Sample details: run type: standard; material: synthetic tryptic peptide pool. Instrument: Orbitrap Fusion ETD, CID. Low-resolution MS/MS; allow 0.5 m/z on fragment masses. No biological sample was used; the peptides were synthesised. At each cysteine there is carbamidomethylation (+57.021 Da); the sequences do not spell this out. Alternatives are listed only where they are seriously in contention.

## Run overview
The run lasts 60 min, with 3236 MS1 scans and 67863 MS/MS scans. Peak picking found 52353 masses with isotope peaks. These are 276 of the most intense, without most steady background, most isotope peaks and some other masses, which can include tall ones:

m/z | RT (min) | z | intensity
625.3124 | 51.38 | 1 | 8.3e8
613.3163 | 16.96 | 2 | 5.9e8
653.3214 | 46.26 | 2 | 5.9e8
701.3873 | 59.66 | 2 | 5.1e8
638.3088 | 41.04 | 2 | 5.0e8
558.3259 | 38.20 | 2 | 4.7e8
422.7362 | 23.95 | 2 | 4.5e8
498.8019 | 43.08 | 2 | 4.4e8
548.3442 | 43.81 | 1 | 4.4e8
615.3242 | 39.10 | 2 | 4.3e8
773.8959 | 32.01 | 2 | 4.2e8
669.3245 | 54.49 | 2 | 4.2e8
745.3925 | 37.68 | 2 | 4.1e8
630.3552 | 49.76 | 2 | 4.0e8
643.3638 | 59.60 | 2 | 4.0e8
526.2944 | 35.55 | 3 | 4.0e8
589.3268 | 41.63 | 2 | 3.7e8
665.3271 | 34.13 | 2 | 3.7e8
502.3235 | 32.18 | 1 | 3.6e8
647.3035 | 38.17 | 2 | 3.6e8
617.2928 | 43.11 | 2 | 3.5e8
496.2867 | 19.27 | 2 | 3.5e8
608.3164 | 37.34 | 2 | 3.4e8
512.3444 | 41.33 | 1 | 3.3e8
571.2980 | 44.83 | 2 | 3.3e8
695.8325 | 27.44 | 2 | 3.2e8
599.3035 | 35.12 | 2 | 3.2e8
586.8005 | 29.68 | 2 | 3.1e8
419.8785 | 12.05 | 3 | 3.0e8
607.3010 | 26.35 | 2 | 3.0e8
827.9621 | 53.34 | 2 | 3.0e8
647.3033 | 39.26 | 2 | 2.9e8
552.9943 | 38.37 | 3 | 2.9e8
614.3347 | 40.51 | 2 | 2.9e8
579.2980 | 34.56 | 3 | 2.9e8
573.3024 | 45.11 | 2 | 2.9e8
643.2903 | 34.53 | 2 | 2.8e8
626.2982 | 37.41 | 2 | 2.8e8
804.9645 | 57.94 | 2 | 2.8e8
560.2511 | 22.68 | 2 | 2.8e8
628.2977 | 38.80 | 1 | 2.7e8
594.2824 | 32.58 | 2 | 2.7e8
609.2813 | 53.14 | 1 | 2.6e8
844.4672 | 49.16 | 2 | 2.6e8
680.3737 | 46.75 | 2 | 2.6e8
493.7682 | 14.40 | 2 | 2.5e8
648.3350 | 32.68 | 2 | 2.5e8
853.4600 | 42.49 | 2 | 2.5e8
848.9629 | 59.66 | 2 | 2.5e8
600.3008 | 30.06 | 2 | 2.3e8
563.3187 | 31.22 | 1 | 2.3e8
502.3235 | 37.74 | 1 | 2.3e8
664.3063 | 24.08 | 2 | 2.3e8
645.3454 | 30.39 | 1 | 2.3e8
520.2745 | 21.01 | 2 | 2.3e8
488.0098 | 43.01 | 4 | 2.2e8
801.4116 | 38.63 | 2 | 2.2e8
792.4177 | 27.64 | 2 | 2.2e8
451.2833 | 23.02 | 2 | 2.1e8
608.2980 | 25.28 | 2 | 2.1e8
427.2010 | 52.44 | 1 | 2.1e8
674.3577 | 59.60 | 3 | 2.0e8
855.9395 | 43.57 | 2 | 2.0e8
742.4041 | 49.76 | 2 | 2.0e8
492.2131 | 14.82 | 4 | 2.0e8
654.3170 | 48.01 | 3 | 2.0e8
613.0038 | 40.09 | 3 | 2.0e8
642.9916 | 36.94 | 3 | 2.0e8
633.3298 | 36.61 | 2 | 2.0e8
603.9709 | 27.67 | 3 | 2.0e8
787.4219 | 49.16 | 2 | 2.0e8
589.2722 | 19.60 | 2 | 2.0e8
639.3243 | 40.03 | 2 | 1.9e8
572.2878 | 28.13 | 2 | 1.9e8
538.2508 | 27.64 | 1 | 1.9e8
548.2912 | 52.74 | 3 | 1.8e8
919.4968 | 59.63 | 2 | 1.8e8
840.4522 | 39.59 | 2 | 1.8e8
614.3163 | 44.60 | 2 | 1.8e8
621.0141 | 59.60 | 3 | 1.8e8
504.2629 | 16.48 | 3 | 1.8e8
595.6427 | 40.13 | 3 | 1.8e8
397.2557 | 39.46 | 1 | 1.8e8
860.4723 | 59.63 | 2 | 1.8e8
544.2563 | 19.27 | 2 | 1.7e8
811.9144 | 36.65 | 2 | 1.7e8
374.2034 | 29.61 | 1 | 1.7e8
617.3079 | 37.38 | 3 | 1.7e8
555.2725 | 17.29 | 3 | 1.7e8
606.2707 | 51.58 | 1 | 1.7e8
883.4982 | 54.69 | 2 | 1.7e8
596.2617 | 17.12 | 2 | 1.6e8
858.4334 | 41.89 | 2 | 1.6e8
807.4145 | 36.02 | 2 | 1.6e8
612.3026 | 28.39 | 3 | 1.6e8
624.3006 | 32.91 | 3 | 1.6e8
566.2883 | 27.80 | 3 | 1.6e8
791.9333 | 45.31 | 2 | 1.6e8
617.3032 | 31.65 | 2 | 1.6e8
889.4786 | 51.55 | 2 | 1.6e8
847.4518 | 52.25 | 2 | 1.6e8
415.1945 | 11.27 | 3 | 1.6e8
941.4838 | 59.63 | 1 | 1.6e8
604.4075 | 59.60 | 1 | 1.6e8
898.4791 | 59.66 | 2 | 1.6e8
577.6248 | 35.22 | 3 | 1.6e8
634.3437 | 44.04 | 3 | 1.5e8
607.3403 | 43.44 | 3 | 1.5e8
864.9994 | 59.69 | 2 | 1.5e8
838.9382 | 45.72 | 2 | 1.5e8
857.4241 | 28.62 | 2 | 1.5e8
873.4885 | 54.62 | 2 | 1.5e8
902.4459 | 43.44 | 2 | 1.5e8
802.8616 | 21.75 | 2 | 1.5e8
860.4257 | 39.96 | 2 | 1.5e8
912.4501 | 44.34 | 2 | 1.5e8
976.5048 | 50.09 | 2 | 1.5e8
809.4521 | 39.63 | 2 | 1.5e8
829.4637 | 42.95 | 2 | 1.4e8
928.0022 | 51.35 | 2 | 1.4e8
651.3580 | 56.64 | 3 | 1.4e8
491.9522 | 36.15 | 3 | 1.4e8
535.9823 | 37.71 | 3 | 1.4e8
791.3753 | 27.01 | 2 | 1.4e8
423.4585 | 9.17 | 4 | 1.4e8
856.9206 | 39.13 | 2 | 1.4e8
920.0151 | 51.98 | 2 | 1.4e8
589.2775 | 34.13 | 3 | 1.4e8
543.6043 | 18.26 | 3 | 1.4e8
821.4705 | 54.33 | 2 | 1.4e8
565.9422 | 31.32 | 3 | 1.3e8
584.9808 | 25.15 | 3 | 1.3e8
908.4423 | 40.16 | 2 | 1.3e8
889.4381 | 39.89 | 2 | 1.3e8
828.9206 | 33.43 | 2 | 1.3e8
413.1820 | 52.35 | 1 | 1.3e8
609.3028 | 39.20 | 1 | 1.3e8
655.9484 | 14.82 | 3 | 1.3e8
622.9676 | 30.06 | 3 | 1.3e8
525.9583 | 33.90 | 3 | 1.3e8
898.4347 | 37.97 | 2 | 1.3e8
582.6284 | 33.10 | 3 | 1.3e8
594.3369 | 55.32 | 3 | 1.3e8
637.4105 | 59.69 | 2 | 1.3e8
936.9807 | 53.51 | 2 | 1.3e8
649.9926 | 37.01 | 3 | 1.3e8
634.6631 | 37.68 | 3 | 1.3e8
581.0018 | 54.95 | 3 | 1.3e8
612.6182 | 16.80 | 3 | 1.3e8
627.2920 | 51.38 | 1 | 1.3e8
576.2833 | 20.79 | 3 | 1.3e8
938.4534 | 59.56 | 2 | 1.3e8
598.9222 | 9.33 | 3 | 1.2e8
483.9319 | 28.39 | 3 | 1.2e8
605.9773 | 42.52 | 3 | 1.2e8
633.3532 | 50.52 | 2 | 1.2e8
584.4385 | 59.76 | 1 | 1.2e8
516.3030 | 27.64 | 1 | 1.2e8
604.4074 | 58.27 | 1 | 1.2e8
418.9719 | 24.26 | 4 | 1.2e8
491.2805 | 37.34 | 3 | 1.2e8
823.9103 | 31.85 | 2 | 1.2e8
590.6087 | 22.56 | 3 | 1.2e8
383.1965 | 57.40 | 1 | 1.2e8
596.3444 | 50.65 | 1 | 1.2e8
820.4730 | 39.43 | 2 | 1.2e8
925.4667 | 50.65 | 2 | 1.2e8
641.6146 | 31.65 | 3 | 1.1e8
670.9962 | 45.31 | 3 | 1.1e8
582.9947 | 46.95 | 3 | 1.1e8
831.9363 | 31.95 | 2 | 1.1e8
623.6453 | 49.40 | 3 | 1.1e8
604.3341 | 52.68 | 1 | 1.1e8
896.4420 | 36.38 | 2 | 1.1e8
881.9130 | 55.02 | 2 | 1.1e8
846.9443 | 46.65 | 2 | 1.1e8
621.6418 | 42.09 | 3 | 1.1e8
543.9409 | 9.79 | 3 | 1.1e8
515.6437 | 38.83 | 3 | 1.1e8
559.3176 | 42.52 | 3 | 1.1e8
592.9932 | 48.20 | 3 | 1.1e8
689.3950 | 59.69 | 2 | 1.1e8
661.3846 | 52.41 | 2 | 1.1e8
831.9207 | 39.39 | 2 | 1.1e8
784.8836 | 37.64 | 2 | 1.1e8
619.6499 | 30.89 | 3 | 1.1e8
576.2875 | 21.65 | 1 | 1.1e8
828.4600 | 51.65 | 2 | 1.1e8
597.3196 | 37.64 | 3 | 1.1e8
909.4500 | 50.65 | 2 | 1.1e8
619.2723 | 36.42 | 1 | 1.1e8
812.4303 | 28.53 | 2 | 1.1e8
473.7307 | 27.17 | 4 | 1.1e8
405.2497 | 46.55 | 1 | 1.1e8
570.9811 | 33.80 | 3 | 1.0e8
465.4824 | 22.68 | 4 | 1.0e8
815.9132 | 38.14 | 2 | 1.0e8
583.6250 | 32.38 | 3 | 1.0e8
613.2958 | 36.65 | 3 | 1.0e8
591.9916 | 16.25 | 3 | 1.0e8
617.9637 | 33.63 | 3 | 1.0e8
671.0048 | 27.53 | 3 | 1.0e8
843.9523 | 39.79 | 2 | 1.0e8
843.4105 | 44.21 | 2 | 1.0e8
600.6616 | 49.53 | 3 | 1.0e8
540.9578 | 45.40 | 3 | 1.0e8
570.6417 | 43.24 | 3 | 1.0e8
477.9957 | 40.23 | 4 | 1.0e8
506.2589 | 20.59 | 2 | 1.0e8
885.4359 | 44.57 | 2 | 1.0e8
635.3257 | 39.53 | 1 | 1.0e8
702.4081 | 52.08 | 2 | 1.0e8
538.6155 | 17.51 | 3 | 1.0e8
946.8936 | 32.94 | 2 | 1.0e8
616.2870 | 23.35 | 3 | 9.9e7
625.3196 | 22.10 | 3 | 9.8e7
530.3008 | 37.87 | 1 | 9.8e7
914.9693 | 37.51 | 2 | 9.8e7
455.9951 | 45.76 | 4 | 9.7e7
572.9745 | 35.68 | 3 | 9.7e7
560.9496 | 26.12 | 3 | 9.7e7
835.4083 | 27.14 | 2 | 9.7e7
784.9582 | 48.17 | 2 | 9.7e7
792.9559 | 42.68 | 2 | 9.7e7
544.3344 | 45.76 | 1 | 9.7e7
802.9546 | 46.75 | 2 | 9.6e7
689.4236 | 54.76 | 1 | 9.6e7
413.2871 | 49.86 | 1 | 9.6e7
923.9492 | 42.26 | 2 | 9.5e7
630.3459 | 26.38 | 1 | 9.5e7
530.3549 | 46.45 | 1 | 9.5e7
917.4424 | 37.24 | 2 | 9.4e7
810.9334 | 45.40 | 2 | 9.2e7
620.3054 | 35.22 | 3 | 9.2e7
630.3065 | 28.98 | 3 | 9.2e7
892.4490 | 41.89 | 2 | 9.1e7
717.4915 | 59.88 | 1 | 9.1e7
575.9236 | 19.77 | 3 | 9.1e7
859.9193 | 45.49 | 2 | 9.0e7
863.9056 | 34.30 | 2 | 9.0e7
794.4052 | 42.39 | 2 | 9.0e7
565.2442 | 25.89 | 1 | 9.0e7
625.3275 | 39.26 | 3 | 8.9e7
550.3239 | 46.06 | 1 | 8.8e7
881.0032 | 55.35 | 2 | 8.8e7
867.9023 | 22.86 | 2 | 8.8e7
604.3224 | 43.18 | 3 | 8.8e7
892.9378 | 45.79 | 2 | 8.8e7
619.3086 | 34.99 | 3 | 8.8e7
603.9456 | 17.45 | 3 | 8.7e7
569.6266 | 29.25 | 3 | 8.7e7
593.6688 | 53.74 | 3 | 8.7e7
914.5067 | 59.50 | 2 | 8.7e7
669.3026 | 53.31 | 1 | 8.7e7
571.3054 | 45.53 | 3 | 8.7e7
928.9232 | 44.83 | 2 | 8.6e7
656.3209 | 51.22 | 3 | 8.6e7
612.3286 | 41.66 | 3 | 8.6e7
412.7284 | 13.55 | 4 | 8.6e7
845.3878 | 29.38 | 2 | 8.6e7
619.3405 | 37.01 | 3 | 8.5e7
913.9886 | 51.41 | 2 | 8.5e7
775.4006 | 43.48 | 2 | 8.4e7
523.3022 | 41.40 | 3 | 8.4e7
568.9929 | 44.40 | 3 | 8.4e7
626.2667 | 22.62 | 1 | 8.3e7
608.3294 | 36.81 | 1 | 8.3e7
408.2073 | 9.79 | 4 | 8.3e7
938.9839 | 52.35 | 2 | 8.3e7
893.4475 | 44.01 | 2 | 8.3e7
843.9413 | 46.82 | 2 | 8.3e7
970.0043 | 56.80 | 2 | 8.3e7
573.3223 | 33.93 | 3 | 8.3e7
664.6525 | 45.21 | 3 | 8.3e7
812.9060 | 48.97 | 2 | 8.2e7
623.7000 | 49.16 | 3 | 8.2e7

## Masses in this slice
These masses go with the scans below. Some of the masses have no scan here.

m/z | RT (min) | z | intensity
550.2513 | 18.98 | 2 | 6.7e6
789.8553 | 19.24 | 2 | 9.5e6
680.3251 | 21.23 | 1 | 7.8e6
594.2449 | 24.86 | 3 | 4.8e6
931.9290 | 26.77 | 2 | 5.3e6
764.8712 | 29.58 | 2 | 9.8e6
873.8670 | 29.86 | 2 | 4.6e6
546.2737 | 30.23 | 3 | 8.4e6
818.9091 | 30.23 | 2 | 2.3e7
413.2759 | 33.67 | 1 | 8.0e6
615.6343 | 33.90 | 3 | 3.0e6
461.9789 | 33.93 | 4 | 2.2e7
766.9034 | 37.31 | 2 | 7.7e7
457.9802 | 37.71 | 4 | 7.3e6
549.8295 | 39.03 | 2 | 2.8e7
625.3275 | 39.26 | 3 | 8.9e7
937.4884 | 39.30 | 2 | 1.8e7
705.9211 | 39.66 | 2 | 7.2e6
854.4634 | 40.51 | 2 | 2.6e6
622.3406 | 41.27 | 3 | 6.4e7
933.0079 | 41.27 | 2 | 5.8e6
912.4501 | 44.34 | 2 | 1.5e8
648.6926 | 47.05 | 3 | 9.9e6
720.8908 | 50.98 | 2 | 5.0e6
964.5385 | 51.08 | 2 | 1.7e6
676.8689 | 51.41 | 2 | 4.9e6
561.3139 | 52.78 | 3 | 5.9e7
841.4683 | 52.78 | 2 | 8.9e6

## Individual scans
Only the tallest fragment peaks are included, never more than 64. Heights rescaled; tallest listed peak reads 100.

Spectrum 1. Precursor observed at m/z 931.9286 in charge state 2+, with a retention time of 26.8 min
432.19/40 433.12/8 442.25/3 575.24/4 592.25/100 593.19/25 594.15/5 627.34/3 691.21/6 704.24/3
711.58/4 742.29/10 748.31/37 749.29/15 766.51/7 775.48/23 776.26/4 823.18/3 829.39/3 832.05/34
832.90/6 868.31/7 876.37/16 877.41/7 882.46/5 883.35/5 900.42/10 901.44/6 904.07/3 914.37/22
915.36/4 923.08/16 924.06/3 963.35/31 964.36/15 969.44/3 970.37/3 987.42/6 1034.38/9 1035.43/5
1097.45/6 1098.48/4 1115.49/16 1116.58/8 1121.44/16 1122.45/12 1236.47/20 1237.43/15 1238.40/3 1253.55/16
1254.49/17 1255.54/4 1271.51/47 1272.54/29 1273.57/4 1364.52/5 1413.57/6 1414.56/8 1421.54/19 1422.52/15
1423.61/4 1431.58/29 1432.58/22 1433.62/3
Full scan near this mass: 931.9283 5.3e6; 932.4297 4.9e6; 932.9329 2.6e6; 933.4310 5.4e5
Potential peptides:
1) SLLQGQDSASQGVCPCR (prob. 99%)
Peak identities:
432.19: y(3)
433.12: y(3) 13C
442.25: b(4)
575.24: y(4)-NH3
592.25: y(4)
593.19: y(4) 13C
627.34: b(6)
691.21: y(5)
742.29: b(7)
748.31: y(6)
749.29: y(6) 13C
775.48: y(14)^2
829.39: b(8)
832.05: y(15)^2
876.37: y(7)
877.41: y(7) 13C
882.46: b(9)-H2O
900.42: b(9)
901.44: b(9) 13C
923.08: p-H2O^2
963.35: y(8)
964.36: y(8) 13C
969.44: b(10)-H2O
987.42: b(10)
1034.38: y(9)
1035.43: y(9) 13C
1097.45: b(11)-H2O
1115.49: b(11)
1116.58: b(11) 13C
1121.44: y(10)
1122.45: y(10) 13C
1236.47: y(11)
1237.43: y(11) 13C
1253.55: b(13)-H2O
1254.49: b(13)-NH3
1255.54: b(13)-NH3 13C
1271.51: b(13)
1272.54: b(13) 13C
1364.52: y(12)
1413.57: b(14)-H2O
1414.56: b(14)-NH3
1421.54: y(13)
1422.52: y(13) 13C
1431.58: b(14)
1432.58: b(14) 13C

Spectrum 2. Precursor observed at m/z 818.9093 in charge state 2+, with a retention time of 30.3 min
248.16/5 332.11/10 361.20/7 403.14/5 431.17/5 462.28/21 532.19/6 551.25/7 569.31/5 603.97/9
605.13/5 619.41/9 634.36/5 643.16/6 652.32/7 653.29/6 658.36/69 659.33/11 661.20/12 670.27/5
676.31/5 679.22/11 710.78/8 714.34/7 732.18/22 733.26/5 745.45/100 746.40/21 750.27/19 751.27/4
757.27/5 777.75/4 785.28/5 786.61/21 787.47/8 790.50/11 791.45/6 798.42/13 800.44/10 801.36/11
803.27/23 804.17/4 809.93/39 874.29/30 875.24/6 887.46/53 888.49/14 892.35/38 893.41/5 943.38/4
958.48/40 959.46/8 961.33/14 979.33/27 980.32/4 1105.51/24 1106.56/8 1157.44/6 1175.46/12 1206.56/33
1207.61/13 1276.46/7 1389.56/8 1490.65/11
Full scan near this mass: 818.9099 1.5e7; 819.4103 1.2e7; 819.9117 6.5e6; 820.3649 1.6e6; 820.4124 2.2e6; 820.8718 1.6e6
Potential peptides:
1) SEDVTM[Oxidation]AAASPVTLTK (prob. 99%)
Peak identities:
248.16: y(2)
332.11: b(3)
361.20: y(3)
403.14: a(4)
431.17: b(4)
462.28: y(4)
532.19: b(5)
603.97: y(12)^2
658.36: y(6)
659.33: y(6) 13C
661.20: b(6)-H2O
679.22: b(6)
710.78: y(14)^2
732.18: b(7)-H2O
745.45: y(7)
746.40: y(7) 13C
750.27: b(7)
751.27: b(7) 13C
798.42: y(8)-H2O
803.27: b(8)-H2O
804.17: b(8)-H2O 13C
809.93: p-H2O^2
874.29: b(9)-H2O
875.24: b(9)-H2O 13C
887.46: y(9)
888.49: y(9) 13C
892.35: b(9)
893.41: b(9) 13C
958.48: y(10)
959.46: y(10) 13C
961.33: b(10)-H2O
979.33: b(10)
980.32: b(10) 13C
1105.51: y(11)
1106.56: y(11) 13C
1157.44: b(12)-H2O
1175.46: b(12)
1206.56: y(12)
1207.61: y(12) 13C
1276.46: b(13)
1389.56: b(14)
1490.65: b(15)

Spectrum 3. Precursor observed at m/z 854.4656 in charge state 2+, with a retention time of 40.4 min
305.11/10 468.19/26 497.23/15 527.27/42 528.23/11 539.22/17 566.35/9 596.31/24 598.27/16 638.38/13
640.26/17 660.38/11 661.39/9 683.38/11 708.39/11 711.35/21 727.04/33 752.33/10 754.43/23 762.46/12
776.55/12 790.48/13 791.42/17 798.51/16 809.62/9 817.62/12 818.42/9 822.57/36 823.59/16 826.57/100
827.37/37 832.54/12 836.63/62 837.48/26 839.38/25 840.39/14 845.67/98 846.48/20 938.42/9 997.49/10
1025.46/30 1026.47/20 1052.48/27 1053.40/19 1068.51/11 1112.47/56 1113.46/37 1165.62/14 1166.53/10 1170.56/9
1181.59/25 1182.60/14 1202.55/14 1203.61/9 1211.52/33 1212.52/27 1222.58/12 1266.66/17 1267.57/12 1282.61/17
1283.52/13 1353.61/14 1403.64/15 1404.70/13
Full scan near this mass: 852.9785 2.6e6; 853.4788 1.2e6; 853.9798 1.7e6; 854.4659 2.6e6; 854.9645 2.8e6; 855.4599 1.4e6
Potential peptides:
1) GVVVSTINFSTNVTAAK (prob. 90%)
2) IAQLAVSWQATAYASK (prob. 5%)
Peak identities for the first candidate:
527.27: y(10)^2
638.38: b(7)-H2O
727.04: y(14)^2
752.33: b(8)-H2O
776.55: y(15)^2
791.42: y(8)
845.67: p-H2O^2
938.42: y(9)
1052.48: y(10)
1053.40: y(10) 13C
1165.62: y(11)
1166.53: y(11) 13C
1202.55: b(12)-NH3
1203.61: b(12)-NH3 13C
1266.66: y(12)
1267.57: y(12) 13C
1353.61: y(13)

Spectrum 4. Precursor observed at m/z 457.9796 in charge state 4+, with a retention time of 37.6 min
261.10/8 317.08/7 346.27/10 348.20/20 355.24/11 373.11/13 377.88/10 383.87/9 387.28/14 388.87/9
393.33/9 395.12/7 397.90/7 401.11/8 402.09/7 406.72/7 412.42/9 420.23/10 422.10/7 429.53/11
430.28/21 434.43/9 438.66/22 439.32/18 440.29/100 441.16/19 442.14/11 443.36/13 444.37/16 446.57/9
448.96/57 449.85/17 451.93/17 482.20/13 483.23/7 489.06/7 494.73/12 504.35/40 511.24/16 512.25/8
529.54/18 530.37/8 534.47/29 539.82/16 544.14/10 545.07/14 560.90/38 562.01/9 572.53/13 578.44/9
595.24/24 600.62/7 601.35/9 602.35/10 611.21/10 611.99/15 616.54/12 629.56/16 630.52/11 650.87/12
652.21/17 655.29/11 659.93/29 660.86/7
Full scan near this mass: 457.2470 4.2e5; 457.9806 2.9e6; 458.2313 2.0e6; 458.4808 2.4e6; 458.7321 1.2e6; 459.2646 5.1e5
Potential peptides:
1) PLHYPTIMSHGLCFR (prob. 99%)
Peak identities:
348.20: b(3)
395.12: y(6)^2
438.66: y(7)^2
440.29: y(11)^3
482.20: y(3)
504.35: y(8)^2
511.24: b(4)
560.90: y(9)^2
595.24: y(4)
652.21: y(5)
659.93: y(11)^2

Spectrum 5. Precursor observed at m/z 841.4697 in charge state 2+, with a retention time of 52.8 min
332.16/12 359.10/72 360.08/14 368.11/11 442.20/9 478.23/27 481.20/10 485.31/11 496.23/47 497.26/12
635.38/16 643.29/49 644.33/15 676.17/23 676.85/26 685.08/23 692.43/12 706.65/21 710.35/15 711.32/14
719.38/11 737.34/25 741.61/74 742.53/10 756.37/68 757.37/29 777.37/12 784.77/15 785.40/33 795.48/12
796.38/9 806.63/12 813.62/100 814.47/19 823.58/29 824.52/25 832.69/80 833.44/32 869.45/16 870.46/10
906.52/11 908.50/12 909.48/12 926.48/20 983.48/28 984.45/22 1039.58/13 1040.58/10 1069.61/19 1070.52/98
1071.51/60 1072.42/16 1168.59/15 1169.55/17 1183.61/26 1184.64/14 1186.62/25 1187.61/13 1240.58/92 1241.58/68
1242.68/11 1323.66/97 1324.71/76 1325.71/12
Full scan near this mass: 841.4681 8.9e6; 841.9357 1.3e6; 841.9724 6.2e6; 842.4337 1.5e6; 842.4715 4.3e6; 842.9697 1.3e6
Potential peptides:
1) LSLQGLSNILFHPDK (prob. 99%)
Peak identities:
359.10: y(3)
360.08: y(3) 13C
442.20: b(4)
478.23: y(4)-H2O
481.20: b(5)-H2O
496.23: y(4)
497.26: y(4) 13C
643.29: y(5)
644.33: y(5) 13C
685.08: y(12)^2
741.61: y(13)^2
756.37: y(6)
757.37: y(6) 13C
785.40: y(14)^2 or a(8)
795.48: b(8)-H2O
832.69: p-H2O^2
869.45: y(7)
870.46: y(7) 13C
908.50: b(9)-H2O
926.48: b(9)
983.48: y(8)
984.45: y(8) 13C
1039.58: b(10)
1040.58: b(10) 13C
1070.52: y(9)
1071.51: y(9) 13C
1168.59: b(11)-H2O
1169.55: b(11)-NH3
1183.61: y(10)
1184.64: y(10) 13C
1186.62: b(11)
1187.61: b(11) 13C
1240.58: y(11)
1241.58: y(11) 13C
1323.66: b(12)
1324.71: b(12) 13C

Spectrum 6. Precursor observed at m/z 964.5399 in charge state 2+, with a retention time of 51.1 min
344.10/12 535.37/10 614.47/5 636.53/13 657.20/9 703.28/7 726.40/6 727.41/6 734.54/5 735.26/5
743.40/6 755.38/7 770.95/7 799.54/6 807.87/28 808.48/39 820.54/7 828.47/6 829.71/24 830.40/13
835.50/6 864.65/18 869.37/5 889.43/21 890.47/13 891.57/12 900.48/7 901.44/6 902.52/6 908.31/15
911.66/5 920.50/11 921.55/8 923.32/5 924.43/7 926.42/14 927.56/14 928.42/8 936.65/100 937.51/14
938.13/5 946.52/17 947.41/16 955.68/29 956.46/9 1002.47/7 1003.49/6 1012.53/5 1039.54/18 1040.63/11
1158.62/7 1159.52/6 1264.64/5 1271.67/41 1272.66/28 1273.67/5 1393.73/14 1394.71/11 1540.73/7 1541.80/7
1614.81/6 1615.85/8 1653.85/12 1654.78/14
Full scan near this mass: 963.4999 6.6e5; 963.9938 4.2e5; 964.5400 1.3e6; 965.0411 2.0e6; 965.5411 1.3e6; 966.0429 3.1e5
Potential peptides:
1) LSLPMDIRLPQEFLQK (prob. 99%)
Peak identities:
535.37: y(4)
636.53: y(10)^2
657.20: b(6)
770.95: b(13)^2
807.87: y(13)^2
864.65: y(14)^2
889.43: y(7)
890.47: y(7) 13C
908.31: y(15)^2 or b(8)-H2O
926.42: b(8)
955.68: p-H2O^2
1002.47: y(8)
1003.49: y(8) 13C
1039.54: b(9)
1040.63: b(9) 13C
1158.62: y(9)
1264.64: b(11)
1271.67: y(10)
1272.66: y(10) 13C
1393.73: b(12)
1394.71: b(12) 13C
1540.73: b(13)
1541.80: b(13) 13C
1614.81: y(13)
1615.85: y(13) 13C
1653.85: b(14)
1654.78: b(14) 13C

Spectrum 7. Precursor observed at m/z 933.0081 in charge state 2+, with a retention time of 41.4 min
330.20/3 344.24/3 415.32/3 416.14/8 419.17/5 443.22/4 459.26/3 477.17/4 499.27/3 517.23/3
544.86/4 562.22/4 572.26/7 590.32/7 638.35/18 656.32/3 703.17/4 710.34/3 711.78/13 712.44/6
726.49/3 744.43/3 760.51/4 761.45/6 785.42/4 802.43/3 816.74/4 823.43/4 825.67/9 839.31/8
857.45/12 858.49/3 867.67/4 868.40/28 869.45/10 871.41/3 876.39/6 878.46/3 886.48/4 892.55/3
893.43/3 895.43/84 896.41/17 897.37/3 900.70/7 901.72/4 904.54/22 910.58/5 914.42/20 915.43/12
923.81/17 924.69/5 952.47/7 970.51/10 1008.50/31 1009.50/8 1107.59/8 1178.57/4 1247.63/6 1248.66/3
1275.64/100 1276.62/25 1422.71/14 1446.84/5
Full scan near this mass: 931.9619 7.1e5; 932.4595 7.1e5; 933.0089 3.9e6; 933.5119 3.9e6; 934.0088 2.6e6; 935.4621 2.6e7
Potential peptides:
1) ITEVFPAVIPQNHPFR (prob. 99%)
Peak identities:
344.24: b(3)
415.32: a(4)
419.17: y(3)
443.22: b(4)
562.22: a(5)
572.26: b(5)-H2O
590.32: b(5)
638.35: y(11)^2
711.78: y(12)^2
761.45: y(13)^2
839.31: b(8)-H2O
857.45: b(8)
858.49: b(8) 13C
876.39: y(15)^2
878.46: y(7)-NH3
895.43: y(7)
896.41: y(7) 13C
923.81: p-H2O^2
952.47: b(9)-H2O
970.51: b(9)
1008.50: y(8)
1009.50: y(8) 13C
1107.59: y(9)
1275.64: y(11)
1276.62: y(11) 13C
1422.71: y(12)
1446.84: b(13)

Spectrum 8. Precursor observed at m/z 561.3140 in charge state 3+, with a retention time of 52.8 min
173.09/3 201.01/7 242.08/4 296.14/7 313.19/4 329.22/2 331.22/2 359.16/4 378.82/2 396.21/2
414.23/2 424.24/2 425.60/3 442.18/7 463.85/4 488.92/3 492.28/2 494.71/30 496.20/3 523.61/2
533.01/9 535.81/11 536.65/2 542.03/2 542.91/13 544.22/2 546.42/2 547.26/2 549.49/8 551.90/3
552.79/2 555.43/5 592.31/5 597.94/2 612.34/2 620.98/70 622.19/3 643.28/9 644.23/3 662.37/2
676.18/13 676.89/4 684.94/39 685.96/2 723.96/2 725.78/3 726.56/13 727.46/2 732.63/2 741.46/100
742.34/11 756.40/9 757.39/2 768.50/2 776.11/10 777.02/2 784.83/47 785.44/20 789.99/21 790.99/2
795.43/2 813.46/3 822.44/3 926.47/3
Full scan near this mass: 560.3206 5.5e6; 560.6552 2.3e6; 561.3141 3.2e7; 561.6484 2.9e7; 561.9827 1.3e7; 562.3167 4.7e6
The same neutral mass as scan 5, in a different charge state and at about the same time. Recurring here: that scan's b(4), b(9), y(3), y(4), y(5), y(6), y(12)^2 and y(13)^2.
Potential peptides:
1) LSLQGLSNILFHPDK (prob. 99%)
Peak identities:
173.09: a(2)
201.01: b(2)
296.14: b(3)-H2O
359.16: y(3)
424.24: b(4)-H2O
442.18: b(4)
463.85: b(9)^2
494.71: y(13)^3
496.20: y(4)
535.81: y(9)^2
592.31: y(10)^2
612.34: b(6)
620.98: y(11)^2
643.28: y(5)
644.23: y(5) 13C
662.37: b(12)^2
684.94: y(12)^2
741.46: y(13)^2
756.40: y(6)
757.39: y(6) 13C
768.50: b(14)^2
776.11: y(14)-H2O^2
784.83: y(14)^2
813.46: b(8)
926.47: b(9)

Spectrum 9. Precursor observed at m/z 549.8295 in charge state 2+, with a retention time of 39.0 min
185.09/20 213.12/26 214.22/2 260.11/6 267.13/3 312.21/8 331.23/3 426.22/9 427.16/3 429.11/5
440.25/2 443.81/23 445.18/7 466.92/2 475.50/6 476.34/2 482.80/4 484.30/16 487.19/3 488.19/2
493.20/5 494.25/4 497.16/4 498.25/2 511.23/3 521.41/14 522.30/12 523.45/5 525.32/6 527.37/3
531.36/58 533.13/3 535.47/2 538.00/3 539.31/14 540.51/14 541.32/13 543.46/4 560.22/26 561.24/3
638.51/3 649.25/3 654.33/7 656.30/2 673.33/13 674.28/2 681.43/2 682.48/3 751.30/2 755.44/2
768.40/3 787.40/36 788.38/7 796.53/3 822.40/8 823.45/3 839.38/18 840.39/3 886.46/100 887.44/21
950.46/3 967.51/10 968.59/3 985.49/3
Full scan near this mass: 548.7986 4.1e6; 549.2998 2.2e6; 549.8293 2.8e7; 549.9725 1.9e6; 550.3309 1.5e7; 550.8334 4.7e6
Potential peptides:
1) LVVNIDNAKL (prob. 99%)
Peak identities:
185.09: a(2)
213.12: b(2)
260.11: y(2)
312.21: b(3)
331.23: y(3)
426.22: b(4)
443.81: y(8)^2
445.18: y(4)
484.30: b(9)^2 or y(9)-H2O^2
493.20: y(9)^2
521.41: b(5)-H2O
539.31: b(5)
560.22: y(5)
561.24: y(5) 13C
654.33: b(6)
656.30: y(6)-NH3
673.33: y(6)
674.28: y(6) 13C
751.30: b(7)-NH3
768.40: b(7)
787.40: y(7)
788.38: y(7) 13C
822.40: b(8)-NH3
823.45: b(8)-NH3 13C
839.38: b(8)
840.39: b(8) 13C
886.46: y(8)
887.44: y(8) 13C
950.46: b(9)-NH3
967.51: b(9)
985.49: y(9)

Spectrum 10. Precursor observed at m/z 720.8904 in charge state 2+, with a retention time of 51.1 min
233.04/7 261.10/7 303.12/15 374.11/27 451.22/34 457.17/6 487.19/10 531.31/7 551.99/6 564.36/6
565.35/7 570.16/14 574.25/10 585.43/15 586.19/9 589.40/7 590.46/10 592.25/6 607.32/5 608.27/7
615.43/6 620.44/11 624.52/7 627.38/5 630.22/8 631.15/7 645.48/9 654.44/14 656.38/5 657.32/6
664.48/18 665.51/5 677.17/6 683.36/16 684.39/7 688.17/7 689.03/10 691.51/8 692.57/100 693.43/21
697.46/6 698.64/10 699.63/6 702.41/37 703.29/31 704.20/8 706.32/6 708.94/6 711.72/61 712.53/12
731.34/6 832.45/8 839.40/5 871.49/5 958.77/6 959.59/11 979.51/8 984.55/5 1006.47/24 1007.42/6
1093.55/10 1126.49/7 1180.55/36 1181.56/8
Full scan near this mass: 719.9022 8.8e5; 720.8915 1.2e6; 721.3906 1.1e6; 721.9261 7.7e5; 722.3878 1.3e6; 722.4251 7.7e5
Potential peptides:
1) FLSSPLLILHGED (prob. 99%)
Peak identities:
233.04: a(2)
261.10: b(2)
457.17: y(4)
570.16: y(5)
627.38: b(6)-H2O
645.48: b(12)-H2O^2 or b(6)
654.44: b(12)^2
683.36: y(6)
684.39: y(6) 13C
711.72: p-H2O^2
871.49: b(8)
984.55: b(9)
1006.47: y(9)
1007.42: y(9) 13C
1093.55: y(10)
1180.55: y(11)
1181.56: y(11) 13C

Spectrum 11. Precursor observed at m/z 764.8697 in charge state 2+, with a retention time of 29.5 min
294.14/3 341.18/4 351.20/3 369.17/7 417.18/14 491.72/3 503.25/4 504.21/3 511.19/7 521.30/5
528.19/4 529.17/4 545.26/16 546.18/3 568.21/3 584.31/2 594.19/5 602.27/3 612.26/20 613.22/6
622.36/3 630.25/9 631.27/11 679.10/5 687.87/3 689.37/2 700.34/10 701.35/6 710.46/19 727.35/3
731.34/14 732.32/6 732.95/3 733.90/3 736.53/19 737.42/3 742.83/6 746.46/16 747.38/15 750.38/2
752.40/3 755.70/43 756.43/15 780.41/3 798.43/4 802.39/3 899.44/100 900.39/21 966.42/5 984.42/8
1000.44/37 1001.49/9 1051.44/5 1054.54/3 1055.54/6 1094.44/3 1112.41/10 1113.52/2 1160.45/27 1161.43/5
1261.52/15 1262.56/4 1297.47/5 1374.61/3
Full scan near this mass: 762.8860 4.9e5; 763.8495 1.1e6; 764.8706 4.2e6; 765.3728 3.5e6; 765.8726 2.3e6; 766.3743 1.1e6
Potential peptides:
1) GPLTCTPAWQGQGR (prob. 99%)
Peak identities:
341.18: a(4)
351.20: b(4)-H2O
369.17: b(4)
417.18: y(4)
511.19: b(5)-H2O
528.19: y(5)-NH3
529.17: b(5)
545.26: y(5)
546.18: y(5) 13C
602.27: a(6)
612.26: b(6)-H2O
630.25: b(6)
631.27: y(11)^2
687.87: y(12)^2
727.35: b(7)
731.34: y(6)
732.32: y(6) 13C
736.53: y(13)^2
755.70: p-H2O^2
780.41: b(8)-H2O
798.43: b(8)
802.39: y(7)
899.44: y(8)
900.39: y(8) 13C
966.42: b(9)-H2O
984.42: b(9)
1000.44: y(9)
1001.49: y(9) 13C
1094.44: b(10)-H2O
1112.41: b(10)
1113.52: b(10) 13C
1160.45: y(10)
1161.43: y(10) 13C
1261.52: y(11)
1262.56: y(11) 13C
1297.47: b(12)
1374.61: y(12)

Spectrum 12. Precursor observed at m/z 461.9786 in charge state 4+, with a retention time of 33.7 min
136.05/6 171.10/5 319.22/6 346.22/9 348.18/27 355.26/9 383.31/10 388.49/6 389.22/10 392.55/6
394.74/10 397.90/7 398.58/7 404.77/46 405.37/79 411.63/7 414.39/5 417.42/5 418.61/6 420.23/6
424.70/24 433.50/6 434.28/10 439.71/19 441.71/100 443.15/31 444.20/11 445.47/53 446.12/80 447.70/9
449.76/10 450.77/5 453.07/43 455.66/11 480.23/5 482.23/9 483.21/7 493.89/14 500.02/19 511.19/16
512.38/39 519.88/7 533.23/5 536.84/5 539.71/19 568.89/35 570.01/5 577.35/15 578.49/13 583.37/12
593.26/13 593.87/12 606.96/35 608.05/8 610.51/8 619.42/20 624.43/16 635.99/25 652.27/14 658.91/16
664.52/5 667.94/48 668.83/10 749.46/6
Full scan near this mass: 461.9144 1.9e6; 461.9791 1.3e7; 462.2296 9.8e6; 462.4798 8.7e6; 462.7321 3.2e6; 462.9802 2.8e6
Against scan 4, this peptide measures about 16.00 Da heavier. Recurring here: that scan's b(3), b(4), y(3) and y(5). Moved by the same mass, divided by the ion's charge: that scan's y(8)^2 to 512.38, y(9)^2 to 568.89, y(11)^2 to 667.94, y(11)^3 to 445.47.
Potential peptides:
1) PLHYPTIM[Oxidation]SHGLCFR (prob. 99%)
Peak identities:
136.05: Y immonium
348.18: b(3)
355.26: b(6)^2
445.47: y(11)^3
482.23: y(3)
500.02: y(12)^3
511.19: b(4)
512.38: y(8)^2
568.89: y(9)^2
577.35: y(4)-H2O or y(14)-H2O^3
583.37: y(14)^3
619.42: y(10)^2
652.27: y(5)
667.94: y(11)^2
749.46: y(12)^2

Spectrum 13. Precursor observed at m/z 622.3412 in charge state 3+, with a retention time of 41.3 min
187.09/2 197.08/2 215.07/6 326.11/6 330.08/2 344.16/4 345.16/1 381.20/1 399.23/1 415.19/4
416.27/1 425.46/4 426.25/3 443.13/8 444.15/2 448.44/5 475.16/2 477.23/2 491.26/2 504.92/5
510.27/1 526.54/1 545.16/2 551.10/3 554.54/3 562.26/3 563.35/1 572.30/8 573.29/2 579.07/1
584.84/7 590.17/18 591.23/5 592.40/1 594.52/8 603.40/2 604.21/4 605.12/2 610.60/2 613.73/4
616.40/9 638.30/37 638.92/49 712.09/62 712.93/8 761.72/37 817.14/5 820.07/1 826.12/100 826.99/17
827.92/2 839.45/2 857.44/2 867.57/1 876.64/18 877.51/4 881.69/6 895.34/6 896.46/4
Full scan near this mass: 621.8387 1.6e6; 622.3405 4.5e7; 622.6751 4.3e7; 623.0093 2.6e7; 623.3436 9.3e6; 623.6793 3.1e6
The same neutral mass as scan 7, at another charge and at about the same time. The peaks in common include scan 7's b(3), b(4), b(5), y(7), y(11)^2, y(12)^2, y(13)^2 and y(15)^2.
Potential peptides:
1) ITEVFPAVIPQNHPFR (prob. 99%)
Peak identities:
187.09: a(2)
215.07: b(2)
326.11: b(3)-H2O
344.16: b(3)
415.19: a(4)
443.13: b(4)
444.15: b(4) 13C
504.92: y(8)^2
562.26: a(5)
572.30: b(5)-H2O
573.29: b(5)-H2O 13C
590.17: b(5)
591.23: b(5) 13C
616.40: p-H2O^3
638.30: y(11)^2
712.09: y(12)^2
761.72: y(13)^2
826.12: y(14)^2
876.64: y(15)^2
895.34: y(7)
896.46: y(7) 13C

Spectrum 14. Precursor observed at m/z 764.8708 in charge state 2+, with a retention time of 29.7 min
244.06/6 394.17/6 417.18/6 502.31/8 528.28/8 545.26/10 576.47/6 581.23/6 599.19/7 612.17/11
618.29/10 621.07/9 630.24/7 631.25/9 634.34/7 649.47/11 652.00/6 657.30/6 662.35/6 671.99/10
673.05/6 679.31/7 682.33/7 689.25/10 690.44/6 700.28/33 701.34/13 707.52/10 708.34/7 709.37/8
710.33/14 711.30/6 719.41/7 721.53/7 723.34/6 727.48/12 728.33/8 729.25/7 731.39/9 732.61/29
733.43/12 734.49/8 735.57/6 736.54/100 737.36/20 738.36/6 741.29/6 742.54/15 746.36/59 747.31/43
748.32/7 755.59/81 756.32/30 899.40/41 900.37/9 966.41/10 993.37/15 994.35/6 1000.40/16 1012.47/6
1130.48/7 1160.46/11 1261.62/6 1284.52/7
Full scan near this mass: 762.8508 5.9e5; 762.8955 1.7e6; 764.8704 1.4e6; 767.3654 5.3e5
The same precursor as scan 11 and at about the same time. Shared peaks include scan 11's y(5), y(6), y(8), y(9), y(10), y(11), y(11)^2 and y(13)^2.
Potential peptides:
1) GPLTCTPAWQGQGR (prob. 99%)
Peak identities:
417.18: y(4)
528.28: y(5)-NH3
545.26: y(5)
612.17: b(6)-H2O
630.24: b(6)
631.25: y(11)^2
709.37: b(7)-H2O
727.48: y(13)-H2O^2 or b(7)
731.39: y(6)
736.54: y(13)^2
755.59: p-H2O^2
899.40: y(8)
900.37: y(8) 13C
966.41: b(9)-H2O
1000.40: y(9)
1160.46: y(10)
1261.62: y(11)

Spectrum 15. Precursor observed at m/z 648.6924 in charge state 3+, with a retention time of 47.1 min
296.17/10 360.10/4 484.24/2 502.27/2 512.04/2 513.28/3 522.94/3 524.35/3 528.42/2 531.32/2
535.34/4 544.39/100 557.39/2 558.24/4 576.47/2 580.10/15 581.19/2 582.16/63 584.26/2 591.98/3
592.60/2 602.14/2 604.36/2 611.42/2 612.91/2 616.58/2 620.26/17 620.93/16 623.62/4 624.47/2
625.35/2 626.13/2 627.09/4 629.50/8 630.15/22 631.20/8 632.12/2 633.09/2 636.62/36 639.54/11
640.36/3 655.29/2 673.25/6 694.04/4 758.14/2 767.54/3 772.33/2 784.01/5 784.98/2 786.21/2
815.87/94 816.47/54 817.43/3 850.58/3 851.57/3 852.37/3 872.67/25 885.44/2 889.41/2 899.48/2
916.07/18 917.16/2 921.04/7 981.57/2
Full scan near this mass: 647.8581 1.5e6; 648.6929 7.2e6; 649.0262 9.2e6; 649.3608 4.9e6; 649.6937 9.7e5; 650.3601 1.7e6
Relative to scan 6, the neutral mass is about 15.99 Da heavier. Recurring here: scan 6's y(4), y(7) and y(10)^2. Moved by the same mass, divided by the ion's charge: that scan's b(6) to 673.25, y(13)^2 to 815.87, y(14)^2 to 872.67.
Potential peptides:
1) LSLPM[Oxidation]DIRLPQEFLQK (prob. 99%)
Peak identities:
296.17: b(3)-H2O
535.34: y(4)
544.39: y(13)^3
558.24: b(5)
580.10: y(9)^2
582.16: y(14)^3
636.62: y(10)^2
673.25: b(6)
694.04: y(11)^2
767.54: y(12)^2
815.87: y(13)^2
872.67: y(14)^2
889.41: y(7)
916.07: y(15)^2

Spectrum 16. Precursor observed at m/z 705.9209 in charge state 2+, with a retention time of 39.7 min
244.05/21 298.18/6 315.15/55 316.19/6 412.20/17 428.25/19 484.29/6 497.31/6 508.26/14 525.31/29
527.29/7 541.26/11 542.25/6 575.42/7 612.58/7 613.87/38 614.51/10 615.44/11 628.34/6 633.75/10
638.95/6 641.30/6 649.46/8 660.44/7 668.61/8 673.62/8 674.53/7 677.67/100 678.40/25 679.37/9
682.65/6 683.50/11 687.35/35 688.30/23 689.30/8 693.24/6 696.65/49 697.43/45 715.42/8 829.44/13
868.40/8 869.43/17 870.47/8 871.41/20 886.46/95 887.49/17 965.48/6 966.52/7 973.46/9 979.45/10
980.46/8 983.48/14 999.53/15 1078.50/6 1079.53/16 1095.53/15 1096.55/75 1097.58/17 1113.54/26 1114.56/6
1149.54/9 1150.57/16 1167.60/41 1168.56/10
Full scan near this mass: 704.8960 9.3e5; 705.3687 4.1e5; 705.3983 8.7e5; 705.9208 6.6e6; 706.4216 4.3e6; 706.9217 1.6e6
Potential peptides:
1) AIINLGNSTVIAPK (prob. 50%)
2) ALINLGNSTVIAPK (prob. 50%)
Peak identities for the first candidate:
244.05: y(2)
298.18: b(3)
315.15: y(3)
412.20: b(4)
428.25: y(4)
497.31: a(5)
508.26: b(5)-NH3
525.31: b(5)
527.29: y(5)
613.87: y(12)^2
628.34: y(6)
678.40: b(7)-H2O
696.65: p-H2O^2
715.42: y(7)
829.44: y(8)
868.40: y(9)-H2O
869.43: y(9)-NH3
870.47: y(9)-NH3 13C
886.46: y(9)
887.49: y(9) 13C
965.48: b(10)-H2O
966.52: b(10)-NH3
983.48: b(10)
999.53: y(10)
1078.50: b(11)-H2O
1079.53: b(11)-NH3
1095.53: y(11)-H2O
1096.55: b(11)
1097.58: b(11) 13C
1113.54: y(11)
1114.56: y(11) 13C
1149.54: b(12)-H2O
1150.57: b(12)-NH3
1167.60: b(12)
1168.56: b(12) 13C

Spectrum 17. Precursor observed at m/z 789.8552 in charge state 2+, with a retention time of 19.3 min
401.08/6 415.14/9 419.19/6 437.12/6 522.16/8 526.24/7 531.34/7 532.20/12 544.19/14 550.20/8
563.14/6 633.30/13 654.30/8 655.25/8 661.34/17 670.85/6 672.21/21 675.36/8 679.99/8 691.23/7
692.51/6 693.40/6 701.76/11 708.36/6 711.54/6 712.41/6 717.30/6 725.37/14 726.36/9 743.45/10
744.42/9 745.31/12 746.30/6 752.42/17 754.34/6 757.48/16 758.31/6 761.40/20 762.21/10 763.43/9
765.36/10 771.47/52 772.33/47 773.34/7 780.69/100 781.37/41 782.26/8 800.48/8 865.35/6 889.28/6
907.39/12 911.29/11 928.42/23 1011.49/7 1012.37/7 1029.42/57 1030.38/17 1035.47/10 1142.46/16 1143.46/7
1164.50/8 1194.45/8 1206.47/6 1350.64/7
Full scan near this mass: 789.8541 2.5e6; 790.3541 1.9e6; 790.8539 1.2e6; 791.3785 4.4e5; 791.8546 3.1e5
Potential peptides:
1) YGSELTQQQETHTG (prob. 99%)
Peak identities:
415.14: y(4)
419.19: b(4)-H2O
437.12: b(4)
522.16: a(5)
526.24: y(5)-H2O
532.20: b(5)-H2O
544.19: y(5)
550.20: b(5)
633.30: b(6)-H2O
654.30: y(6)-H2O
672.21: y(6)
679.99: y(12)^2
701.76: b(12)^2
708.36: y(13)^2
752.42: b(13)^2
761.40: b(7)-H2O
762.21: b(7)-H2O 13C
780.69: p-H2O^2
889.28: b(8)-H2O
907.39: b(8)
911.29: y(8)-NH3
928.42: y(8)
1011.49: y(9)-H2O
1029.42: y(9)
1030.38: y(9) 13C
1035.47: b(9)
1142.46: y(10)
1143.46: y(10) 13C
1164.50: b(10)

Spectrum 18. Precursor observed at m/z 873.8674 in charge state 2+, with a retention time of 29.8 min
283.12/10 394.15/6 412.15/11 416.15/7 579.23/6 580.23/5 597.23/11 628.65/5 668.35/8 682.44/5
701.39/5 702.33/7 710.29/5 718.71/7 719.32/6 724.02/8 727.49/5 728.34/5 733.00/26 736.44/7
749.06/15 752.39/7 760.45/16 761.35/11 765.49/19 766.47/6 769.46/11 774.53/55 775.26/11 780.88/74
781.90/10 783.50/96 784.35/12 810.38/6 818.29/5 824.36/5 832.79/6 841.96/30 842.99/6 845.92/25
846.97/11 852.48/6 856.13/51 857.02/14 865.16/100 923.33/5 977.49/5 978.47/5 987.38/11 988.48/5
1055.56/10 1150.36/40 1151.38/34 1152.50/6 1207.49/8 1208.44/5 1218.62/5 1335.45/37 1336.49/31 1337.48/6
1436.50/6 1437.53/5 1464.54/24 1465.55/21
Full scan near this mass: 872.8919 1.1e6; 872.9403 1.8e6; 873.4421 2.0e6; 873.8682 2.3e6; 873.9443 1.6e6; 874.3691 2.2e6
Potential peptides:
1) FYTSSTHYYGQETY (prob. 99%)
Peak identities:
283.12: y(2) or a(2)
412.15: y(3) or b(3)
579.23: y(5)-H2O
597.23: y(5)
718.71: y(12)^2
733.00: b(12)^2
760.45: y(6)
783.50: b(13)^2
824.36: b(7)
865.16: p-H2O^2
923.33: y(7)
987.38: b(8)
988.48: b(8) 13C
1150.36: b(9)
1151.38: b(9) 13C
1207.49: b(10)
1208.44: b(10) 13C
1335.45: y(11)
1336.49: y(11) 13C
1436.50: y(12)
1437.53: y(12) 13C
1464.54: b(12)
1465.55: b(12) 13C

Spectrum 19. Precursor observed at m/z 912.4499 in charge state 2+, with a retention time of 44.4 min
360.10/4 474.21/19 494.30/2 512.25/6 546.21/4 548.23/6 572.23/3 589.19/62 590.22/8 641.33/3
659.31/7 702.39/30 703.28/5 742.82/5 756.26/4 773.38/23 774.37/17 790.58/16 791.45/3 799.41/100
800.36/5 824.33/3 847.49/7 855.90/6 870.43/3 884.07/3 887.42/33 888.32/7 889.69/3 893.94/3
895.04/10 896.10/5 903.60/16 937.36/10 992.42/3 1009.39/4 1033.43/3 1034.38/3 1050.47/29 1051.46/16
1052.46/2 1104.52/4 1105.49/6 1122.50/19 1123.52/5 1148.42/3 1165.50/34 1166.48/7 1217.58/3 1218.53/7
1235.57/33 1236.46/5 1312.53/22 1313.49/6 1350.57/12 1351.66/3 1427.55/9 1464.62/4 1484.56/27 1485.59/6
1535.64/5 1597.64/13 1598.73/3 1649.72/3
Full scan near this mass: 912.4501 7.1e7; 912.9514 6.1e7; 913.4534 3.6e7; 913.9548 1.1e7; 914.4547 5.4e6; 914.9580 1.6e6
Potential peptides:
1) IILGDFDYNAIDNANR (prob. 99%)
Peak identities:
360.10: y(3)
474.21: y(4)
494.30: b(5)-H2O
512.25: b(5)
572.23: y(5)-NH3
589.19: y(5)
590.22: y(5) 13C
641.33: b(6)-H2O
659.31: b(6)
702.39: y(6)
703.28: y(6) 13C
742.82: y(13)^2
773.38: y(7)
774.37: b(7)
790.58: y(14)-H2O^2
799.41: y(14)^2
855.90: y(15)^2
870.43: y(8)-NH3
887.42: y(8)
888.32: y(8) 13C
903.60: p-H2O^2
937.36: b(8)
1034.38: b(9)-NH3
1050.47: y(9)
1051.46: b(9)
1052.46: b(9) 13C
1104.52: b(10)-H2O
1105.49: b(10)-NH3
1122.50: b(10)
1123.52: b(10) 13C
1148.42: y(10)-NH3
1165.50: y(10)
1166.48: y(10) 13C
1217.58: b(11)-H2O
1218.53: b(11)-NH3
1235.57: b(11)
1236.46: b(11) 13C
1312.53: y(11)
1313.49: y(11) 13C
1350.57: b(12)
1351.66: b(12) 13C
1427.55: y(12)
1464.62: b(13)
1484.56: y(13)
1485.59: y(13) 13C
1535.64: b(14)
1597.64: y(14)
1598.73: y(14) 13C
1649.72: b(15)

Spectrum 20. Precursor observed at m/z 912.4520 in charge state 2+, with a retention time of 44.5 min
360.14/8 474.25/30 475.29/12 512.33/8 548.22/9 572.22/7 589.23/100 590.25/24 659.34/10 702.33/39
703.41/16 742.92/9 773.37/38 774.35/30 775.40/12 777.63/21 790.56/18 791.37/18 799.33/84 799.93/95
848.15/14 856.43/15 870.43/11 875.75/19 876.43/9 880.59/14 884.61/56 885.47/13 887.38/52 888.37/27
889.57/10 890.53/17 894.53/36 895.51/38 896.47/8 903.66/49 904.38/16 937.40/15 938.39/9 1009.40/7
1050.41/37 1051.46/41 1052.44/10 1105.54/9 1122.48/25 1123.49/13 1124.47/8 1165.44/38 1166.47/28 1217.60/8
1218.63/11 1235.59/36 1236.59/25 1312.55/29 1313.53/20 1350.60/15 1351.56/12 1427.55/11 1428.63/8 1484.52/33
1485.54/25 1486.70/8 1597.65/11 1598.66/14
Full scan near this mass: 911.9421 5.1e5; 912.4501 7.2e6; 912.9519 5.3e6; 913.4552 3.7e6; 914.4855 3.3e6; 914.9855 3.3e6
The same precursor as scan 19 and at about the same time. Recurring here: scan 19's y(9), y(10), y(11), y(12), y(13), y(13)^2, y(14) and y(14)^2.
Potential peptides:
1) IILGDFDYNAIDNANR (prob. 99%)
Peak identities:
360.14: y(3)
474.25: y(4)
475.29: y(4) 13C
512.33: b(5)
572.22: y(5)-NH3
589.23: y(5)
590.25: y(5) 13C
659.34: b(6)
702.33: y(6)
703.41: y(6) 13C
742.92: y(13)^2
773.37: y(7)
799.33: y(14)^2
870.43: y(8)-NH3
887.38: y(8)
888.37: y(8) 13C
903.66: p-H2O^2
937.40: b(8)
938.39: b(8) 13C
1050.41: y(9)
1051.46: b(9)
1052.44: b(9) 13C
1105.54: b(10)-NH3
1122.48: b(10)
1123.49: b(10) 13C
1165.44: y(10)
1166.47: y(10) 13C
1217.60: b(11)-H2O
1218.63: b(11)-NH3
1235.59: b(11)
1236.59: b(11) 13C
1312.55: y(11)
1313.53: y(11) 13C
1350.60: b(12)
1351.56: b(12) 13C
1427.55: y(12)
1428.63: y(12) 13C
1484.52: y(13)
1485.54: y(13) 13C
1597.65: y(14)

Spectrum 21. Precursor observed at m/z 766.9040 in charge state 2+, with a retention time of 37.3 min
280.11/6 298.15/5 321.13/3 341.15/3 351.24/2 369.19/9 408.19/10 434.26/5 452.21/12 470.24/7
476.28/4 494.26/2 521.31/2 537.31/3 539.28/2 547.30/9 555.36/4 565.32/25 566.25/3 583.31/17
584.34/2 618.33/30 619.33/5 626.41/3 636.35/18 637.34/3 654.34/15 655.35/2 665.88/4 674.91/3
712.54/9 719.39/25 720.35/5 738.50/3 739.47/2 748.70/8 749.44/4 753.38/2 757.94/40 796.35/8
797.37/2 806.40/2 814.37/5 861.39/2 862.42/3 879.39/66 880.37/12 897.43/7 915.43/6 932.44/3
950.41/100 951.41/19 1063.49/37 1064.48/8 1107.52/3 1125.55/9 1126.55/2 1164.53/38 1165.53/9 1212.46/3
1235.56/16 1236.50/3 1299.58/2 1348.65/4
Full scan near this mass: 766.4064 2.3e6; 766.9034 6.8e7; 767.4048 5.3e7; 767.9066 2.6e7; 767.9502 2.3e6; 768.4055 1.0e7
Potential peptides:
1) PSLATLACTPISSSK (prob. 99%)
Peak identities:
280.11: b(3)-H2O
298.15: b(3)
321.13: y(3)
341.15: a(4)
351.24: b(4)-H2O
369.19: b(4)
408.19: y(4)
452.21: b(5)-H2O
470.24: b(5)
521.31: y(5)
555.36: a(6)
565.32: b(6)-H2O
583.31: b(6)
584.34: b(6) 13C
618.33: y(6)
619.33: y(6) 13C
626.41: a(7)
636.35: b(7)-H2O
654.34: b(7)
655.35: b(7) 13C
674.91: y(13)^2
719.39: y(7)
720.35: y(7) 13C
757.94: p-H2O^2
796.35: b(8)-H2O
814.37: b(8)
861.39: y(8)-H2O
862.42: y(8)-NH3
879.39: y(8)
880.37: y(8) 13C
897.43: b(9)-H2O
915.43: b(9)
932.44: y(9)-H2O
950.41: y(9)
951.41: y(9) 13C
1063.49: y(10)
1064.48: y(10) 13C
1107.52: b(11)-H2O
1125.55: b(11)
1126.55: b(11) 13C
1164.53: y(11)
1165.53: y(11) 13C
1212.46: b(12)
1235.56: y(12)
1236.50: y(12) 13C
1299.58: b(13)
1348.65: y(13)

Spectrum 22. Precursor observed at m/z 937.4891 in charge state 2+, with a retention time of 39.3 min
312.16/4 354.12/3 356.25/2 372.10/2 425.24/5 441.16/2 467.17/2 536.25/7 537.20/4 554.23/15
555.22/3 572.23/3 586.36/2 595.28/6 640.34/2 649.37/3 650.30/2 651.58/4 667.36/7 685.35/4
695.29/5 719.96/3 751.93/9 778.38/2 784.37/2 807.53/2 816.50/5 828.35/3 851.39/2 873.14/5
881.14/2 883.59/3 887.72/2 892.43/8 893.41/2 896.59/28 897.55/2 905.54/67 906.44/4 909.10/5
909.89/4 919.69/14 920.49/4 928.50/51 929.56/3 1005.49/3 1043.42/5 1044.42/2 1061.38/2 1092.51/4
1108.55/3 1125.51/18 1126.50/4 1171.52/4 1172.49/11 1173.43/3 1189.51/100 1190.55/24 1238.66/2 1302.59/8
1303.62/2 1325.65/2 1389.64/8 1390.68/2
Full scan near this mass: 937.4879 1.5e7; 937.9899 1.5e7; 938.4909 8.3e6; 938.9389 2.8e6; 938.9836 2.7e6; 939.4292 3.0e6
Potential peptides:
1) ELELSLPSLNQNM[Oxidation]NKK (prob. 99%)
Peak identities:
354.12: b(3)-H2O
372.10: b(3)
467.17: b(4)-H2O
536.25: y(4)
537.20: y(4) 13C
554.23: b(5)-H2O
572.23: b(5)
595.28: y(10)^2
650.30: y(5)
667.36: b(6)-H2O
685.35: b(6)
695.29: y(12)^2
751.93: y(13)^2
778.38: y(6)
816.50: y(14)^2
851.39: b(8)-H2O
873.14: y(15)^2
892.43: y(7)
893.41: y(7) 13C
928.50: p-H2O^2
1005.49: y(8)
1092.51: y(9)
1171.52: y(10)-H2O
1172.49: y(10)-NH3
1173.43: y(10)-NH3 13C
1189.51: y(10)
1190.55: y(10) 13C
1302.59: y(11)
1303.62: y(11) 13C
1389.64: y(12)
1390.68: y(12) 13C

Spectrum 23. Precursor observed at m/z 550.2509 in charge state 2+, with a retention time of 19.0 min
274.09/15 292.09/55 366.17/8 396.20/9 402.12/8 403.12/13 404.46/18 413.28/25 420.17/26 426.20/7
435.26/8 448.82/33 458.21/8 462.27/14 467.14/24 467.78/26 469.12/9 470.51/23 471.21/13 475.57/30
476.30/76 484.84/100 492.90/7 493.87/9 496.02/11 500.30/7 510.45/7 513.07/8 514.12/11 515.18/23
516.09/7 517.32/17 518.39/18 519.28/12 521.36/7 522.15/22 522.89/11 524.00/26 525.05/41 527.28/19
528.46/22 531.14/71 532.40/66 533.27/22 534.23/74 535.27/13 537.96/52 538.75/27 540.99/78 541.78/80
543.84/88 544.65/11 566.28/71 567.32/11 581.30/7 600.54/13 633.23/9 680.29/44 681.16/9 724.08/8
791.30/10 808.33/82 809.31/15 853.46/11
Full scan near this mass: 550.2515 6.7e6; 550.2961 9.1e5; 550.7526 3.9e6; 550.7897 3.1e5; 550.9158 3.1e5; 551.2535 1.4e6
Potential peptides:
1) GGHNTVNQCL (prob. 99%)
Peak identities:
274.09: y(2)-H2O
292.09: y(2)
366.17: b(4)
402.12: y(3)-H2O
403.12: y(3)-NH3
420.17: y(3)
467.14: b(5)
484.84: b(9)^2
534.23: y(4)
535.27: y(4) 13C
540.99: p-H2O^2
566.28: b(6)
567.32: b(6) 13C
633.23: y(5)
680.29: b(7)
681.16: b(7) 13C
791.30: b(8)-NH3
808.33: b(8)
809.31: b(8) 13C

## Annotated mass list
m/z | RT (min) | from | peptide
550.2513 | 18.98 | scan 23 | GGHNTVNQCL
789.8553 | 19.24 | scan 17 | YGSELTQQQETHTG
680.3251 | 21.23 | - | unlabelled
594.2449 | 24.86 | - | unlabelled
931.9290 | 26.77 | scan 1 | SLLQGQDSASQGVCPCR
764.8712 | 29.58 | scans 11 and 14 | GPLTCTPAWQGQGR
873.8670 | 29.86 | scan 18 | FYTSSTHYYGQETY
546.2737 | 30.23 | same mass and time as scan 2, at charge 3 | SEDVTM[Oxidation]AAASPVTLTK
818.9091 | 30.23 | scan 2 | SEDVTM[Oxidation]AAASPVTLTK
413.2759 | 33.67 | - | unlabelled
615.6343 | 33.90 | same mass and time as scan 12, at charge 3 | PLHYPTIM[Oxidation]SHGLCFR
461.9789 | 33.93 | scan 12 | PLHYPTIM[Oxidation]SHGLCFR
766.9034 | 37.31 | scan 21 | PSLATLACTPISSSK
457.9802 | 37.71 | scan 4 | PLHYPTIMSHGLCFR
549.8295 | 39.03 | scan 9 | LVVNIDNAKL
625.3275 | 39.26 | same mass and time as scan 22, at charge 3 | ELELSLPSLNQNM[Oxidation]NKK
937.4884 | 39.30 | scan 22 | ELELSLPSLNQNM[Oxidation]NKK
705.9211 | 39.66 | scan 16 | AIINLGNSTVIAPK (I or L uncertain)
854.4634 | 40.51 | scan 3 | GVVVSTINFSTNVTAAK
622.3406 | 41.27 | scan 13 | ITEVFPAVIPQNHPFR
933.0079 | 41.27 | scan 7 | ITEVFPAVIPQNHPFR
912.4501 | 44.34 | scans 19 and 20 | IILGDFDYNAIDNANR
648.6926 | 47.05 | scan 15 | LSLPM[Oxidation]DIRLPQEFLQK
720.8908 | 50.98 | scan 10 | FLSSPLLILHGED
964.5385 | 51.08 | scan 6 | LSLPMDIRLPQEFLQK
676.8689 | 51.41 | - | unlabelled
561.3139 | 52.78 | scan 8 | LSLQGLSNILFHPDK
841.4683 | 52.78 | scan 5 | LSLQGLSNILFHPDK